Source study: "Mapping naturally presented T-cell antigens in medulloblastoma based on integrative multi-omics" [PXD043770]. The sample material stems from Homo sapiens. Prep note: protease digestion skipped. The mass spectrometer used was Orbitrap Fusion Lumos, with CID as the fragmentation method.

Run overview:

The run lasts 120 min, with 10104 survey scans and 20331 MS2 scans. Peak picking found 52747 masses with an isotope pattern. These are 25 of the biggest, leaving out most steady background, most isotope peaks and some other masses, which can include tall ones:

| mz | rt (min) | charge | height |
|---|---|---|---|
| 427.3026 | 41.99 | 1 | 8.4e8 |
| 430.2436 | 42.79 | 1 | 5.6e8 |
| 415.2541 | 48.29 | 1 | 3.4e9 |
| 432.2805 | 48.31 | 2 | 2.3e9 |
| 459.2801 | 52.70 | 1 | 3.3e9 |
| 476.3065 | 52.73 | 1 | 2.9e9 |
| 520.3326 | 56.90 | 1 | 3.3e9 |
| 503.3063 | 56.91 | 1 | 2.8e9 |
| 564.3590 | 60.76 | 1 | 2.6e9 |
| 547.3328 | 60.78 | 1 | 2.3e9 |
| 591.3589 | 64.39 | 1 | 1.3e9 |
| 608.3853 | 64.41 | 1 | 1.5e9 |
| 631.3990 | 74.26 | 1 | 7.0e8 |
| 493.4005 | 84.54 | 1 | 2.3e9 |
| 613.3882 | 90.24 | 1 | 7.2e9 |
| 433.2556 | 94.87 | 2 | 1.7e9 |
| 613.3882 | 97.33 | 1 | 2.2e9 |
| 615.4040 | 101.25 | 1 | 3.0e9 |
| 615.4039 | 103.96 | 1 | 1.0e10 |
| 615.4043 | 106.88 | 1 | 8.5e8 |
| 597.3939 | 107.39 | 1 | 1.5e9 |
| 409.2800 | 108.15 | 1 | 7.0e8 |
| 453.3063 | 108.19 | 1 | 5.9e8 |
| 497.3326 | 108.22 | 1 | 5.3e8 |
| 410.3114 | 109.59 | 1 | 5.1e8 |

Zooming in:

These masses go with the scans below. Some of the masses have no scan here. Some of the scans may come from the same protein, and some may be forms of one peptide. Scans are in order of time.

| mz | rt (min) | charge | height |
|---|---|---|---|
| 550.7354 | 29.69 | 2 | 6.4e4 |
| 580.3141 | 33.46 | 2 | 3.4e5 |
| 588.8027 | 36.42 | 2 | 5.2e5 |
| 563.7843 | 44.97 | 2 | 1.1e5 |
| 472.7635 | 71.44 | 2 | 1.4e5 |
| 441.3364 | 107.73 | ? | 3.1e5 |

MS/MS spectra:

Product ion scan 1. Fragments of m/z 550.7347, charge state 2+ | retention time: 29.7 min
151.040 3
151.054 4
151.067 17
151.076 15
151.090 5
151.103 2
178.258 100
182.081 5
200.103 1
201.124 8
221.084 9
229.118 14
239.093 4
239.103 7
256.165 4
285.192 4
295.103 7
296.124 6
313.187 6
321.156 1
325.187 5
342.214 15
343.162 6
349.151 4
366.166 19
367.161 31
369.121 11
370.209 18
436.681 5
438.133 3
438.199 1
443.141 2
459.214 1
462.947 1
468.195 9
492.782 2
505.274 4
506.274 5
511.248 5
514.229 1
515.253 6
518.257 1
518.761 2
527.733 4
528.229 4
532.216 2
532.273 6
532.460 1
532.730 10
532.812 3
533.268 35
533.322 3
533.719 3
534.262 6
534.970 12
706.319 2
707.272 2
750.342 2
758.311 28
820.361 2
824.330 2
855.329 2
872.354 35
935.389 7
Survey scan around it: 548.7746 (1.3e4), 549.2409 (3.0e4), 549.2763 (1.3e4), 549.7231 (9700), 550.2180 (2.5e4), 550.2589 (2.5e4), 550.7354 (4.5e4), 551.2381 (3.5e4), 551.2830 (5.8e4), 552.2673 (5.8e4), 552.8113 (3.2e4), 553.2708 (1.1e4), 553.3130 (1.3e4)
Proposed peptide: VENPEHNDF (prob. 99%)
Peak labels:
532.216  y4
758.311  y6
872.354  y7
436.681  y7^2+
229.118  b2
343.162  b3
706.319  b6
820.361  b7
935.389  b8
468.195  b8^2+
855.329  y7-17
201.124  a2

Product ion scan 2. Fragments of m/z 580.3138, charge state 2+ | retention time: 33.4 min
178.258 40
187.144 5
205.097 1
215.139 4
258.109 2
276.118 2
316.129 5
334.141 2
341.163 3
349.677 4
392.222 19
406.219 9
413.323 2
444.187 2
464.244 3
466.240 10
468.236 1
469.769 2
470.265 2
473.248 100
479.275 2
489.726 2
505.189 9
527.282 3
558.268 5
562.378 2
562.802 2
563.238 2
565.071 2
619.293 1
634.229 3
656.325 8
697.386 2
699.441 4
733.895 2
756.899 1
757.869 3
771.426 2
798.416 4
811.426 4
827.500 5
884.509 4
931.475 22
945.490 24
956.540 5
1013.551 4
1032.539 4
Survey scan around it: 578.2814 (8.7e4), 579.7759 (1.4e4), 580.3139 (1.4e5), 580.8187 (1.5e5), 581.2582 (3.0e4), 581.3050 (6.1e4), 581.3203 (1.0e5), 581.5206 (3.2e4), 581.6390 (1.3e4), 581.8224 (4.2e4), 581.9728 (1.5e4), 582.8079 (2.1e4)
Proposed peptide: TLPTKETIEQ (prob. 95%)
Peak labels:
276.118  y2
619.293  y5
945.490  y8
473.248  y8^2+
215.139  b2
771.426  b7
884.509  b8
1013.551  b9
258.109  y2-18
464.244  y8-18^2+
187.144  a2
Likely also present: KTKEVIQEW, charge 2, m/z 580.82; its peaks: y1 205.097, y2 334.141, b6 699.441, b7 827.500, b8 956.540, y8 1032.539

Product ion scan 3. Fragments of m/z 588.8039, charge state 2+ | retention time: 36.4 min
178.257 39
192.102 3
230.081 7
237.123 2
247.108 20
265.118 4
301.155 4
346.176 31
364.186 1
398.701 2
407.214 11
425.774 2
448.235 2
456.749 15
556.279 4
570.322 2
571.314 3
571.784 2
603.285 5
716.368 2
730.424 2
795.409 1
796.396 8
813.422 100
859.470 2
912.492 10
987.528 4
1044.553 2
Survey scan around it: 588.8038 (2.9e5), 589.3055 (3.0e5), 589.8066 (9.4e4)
Proposed peptide: YTVPIREQGN (prob. 99%)
Peak labels:
603.285  y5
716.368  y6
813.422  y7
407.214  y7^2+
912.492  y8
456.749  y8^2+
265.118  b2
364.186  b3
730.424  b6
859.470  b7
987.528  b8
1044.553  b9
795.409  y7-18
796.396  y7-17
398.701  y7-17^2+
448.235  y8-17^2+
247.108  b2-18
346.176  b3-18
237.123  a2

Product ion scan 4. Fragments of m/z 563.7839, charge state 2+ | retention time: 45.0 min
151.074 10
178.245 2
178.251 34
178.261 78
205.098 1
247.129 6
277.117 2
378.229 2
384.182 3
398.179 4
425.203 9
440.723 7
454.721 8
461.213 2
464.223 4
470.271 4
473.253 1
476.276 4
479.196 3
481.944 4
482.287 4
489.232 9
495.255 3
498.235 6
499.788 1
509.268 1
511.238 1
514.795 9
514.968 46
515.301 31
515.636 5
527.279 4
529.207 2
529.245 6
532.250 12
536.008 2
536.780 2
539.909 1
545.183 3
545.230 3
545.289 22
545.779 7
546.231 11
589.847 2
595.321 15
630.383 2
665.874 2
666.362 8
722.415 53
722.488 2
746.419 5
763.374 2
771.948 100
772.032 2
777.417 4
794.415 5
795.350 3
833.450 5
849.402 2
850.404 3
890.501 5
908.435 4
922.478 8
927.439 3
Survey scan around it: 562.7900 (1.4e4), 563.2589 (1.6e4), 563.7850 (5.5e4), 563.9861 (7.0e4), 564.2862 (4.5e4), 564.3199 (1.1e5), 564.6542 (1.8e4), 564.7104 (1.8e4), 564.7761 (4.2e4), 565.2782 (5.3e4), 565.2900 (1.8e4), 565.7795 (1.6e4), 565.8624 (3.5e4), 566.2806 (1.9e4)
Proposed peptide: HSTVGLAQQW (prob. 85%)
Peak labels:
205.098  y1
461.213  y3
532.250  y4
595.321  b6
666.362  b7
794.415  b8
922.478  b9
464.223  b5-18

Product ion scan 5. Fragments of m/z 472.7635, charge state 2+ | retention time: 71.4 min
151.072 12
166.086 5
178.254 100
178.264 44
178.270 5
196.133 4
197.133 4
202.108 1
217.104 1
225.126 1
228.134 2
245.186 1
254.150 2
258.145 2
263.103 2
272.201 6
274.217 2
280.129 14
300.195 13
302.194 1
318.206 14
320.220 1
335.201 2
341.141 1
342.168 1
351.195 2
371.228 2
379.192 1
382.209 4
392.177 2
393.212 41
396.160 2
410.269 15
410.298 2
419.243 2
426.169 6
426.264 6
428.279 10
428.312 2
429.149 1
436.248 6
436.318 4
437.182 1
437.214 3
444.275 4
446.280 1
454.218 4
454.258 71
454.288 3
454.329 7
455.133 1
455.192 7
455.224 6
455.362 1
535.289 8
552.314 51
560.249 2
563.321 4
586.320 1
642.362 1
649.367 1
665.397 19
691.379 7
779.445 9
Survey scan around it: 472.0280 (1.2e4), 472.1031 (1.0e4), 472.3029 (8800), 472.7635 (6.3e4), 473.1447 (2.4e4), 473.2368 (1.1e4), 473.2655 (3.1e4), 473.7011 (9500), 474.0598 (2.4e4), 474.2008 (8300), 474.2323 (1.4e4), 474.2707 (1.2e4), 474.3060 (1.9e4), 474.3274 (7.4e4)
Proposed peptide: GPVQGIINF (prob. 99%)
Peak labels:
166.086  y1
280.129  y2
393.212  y3
563.321  y5
691.379  y6
254.150  b3
382.209  b4
552.314  b6
665.397  b7
779.445  b8
263.103  y2-17
535.289  b6-17

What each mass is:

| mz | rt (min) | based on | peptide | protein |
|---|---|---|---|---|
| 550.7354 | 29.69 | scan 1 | VENPEHNDF | SEPTIN2 |
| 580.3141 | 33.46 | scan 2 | TLPTKETIEQ | TMSB10 |
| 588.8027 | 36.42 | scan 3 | YTVPIREQGN | CAV1 |
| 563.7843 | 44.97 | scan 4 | HSTVGLAQQW | SPTAN1 |
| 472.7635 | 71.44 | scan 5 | GPVQGIINF | SOD1 |
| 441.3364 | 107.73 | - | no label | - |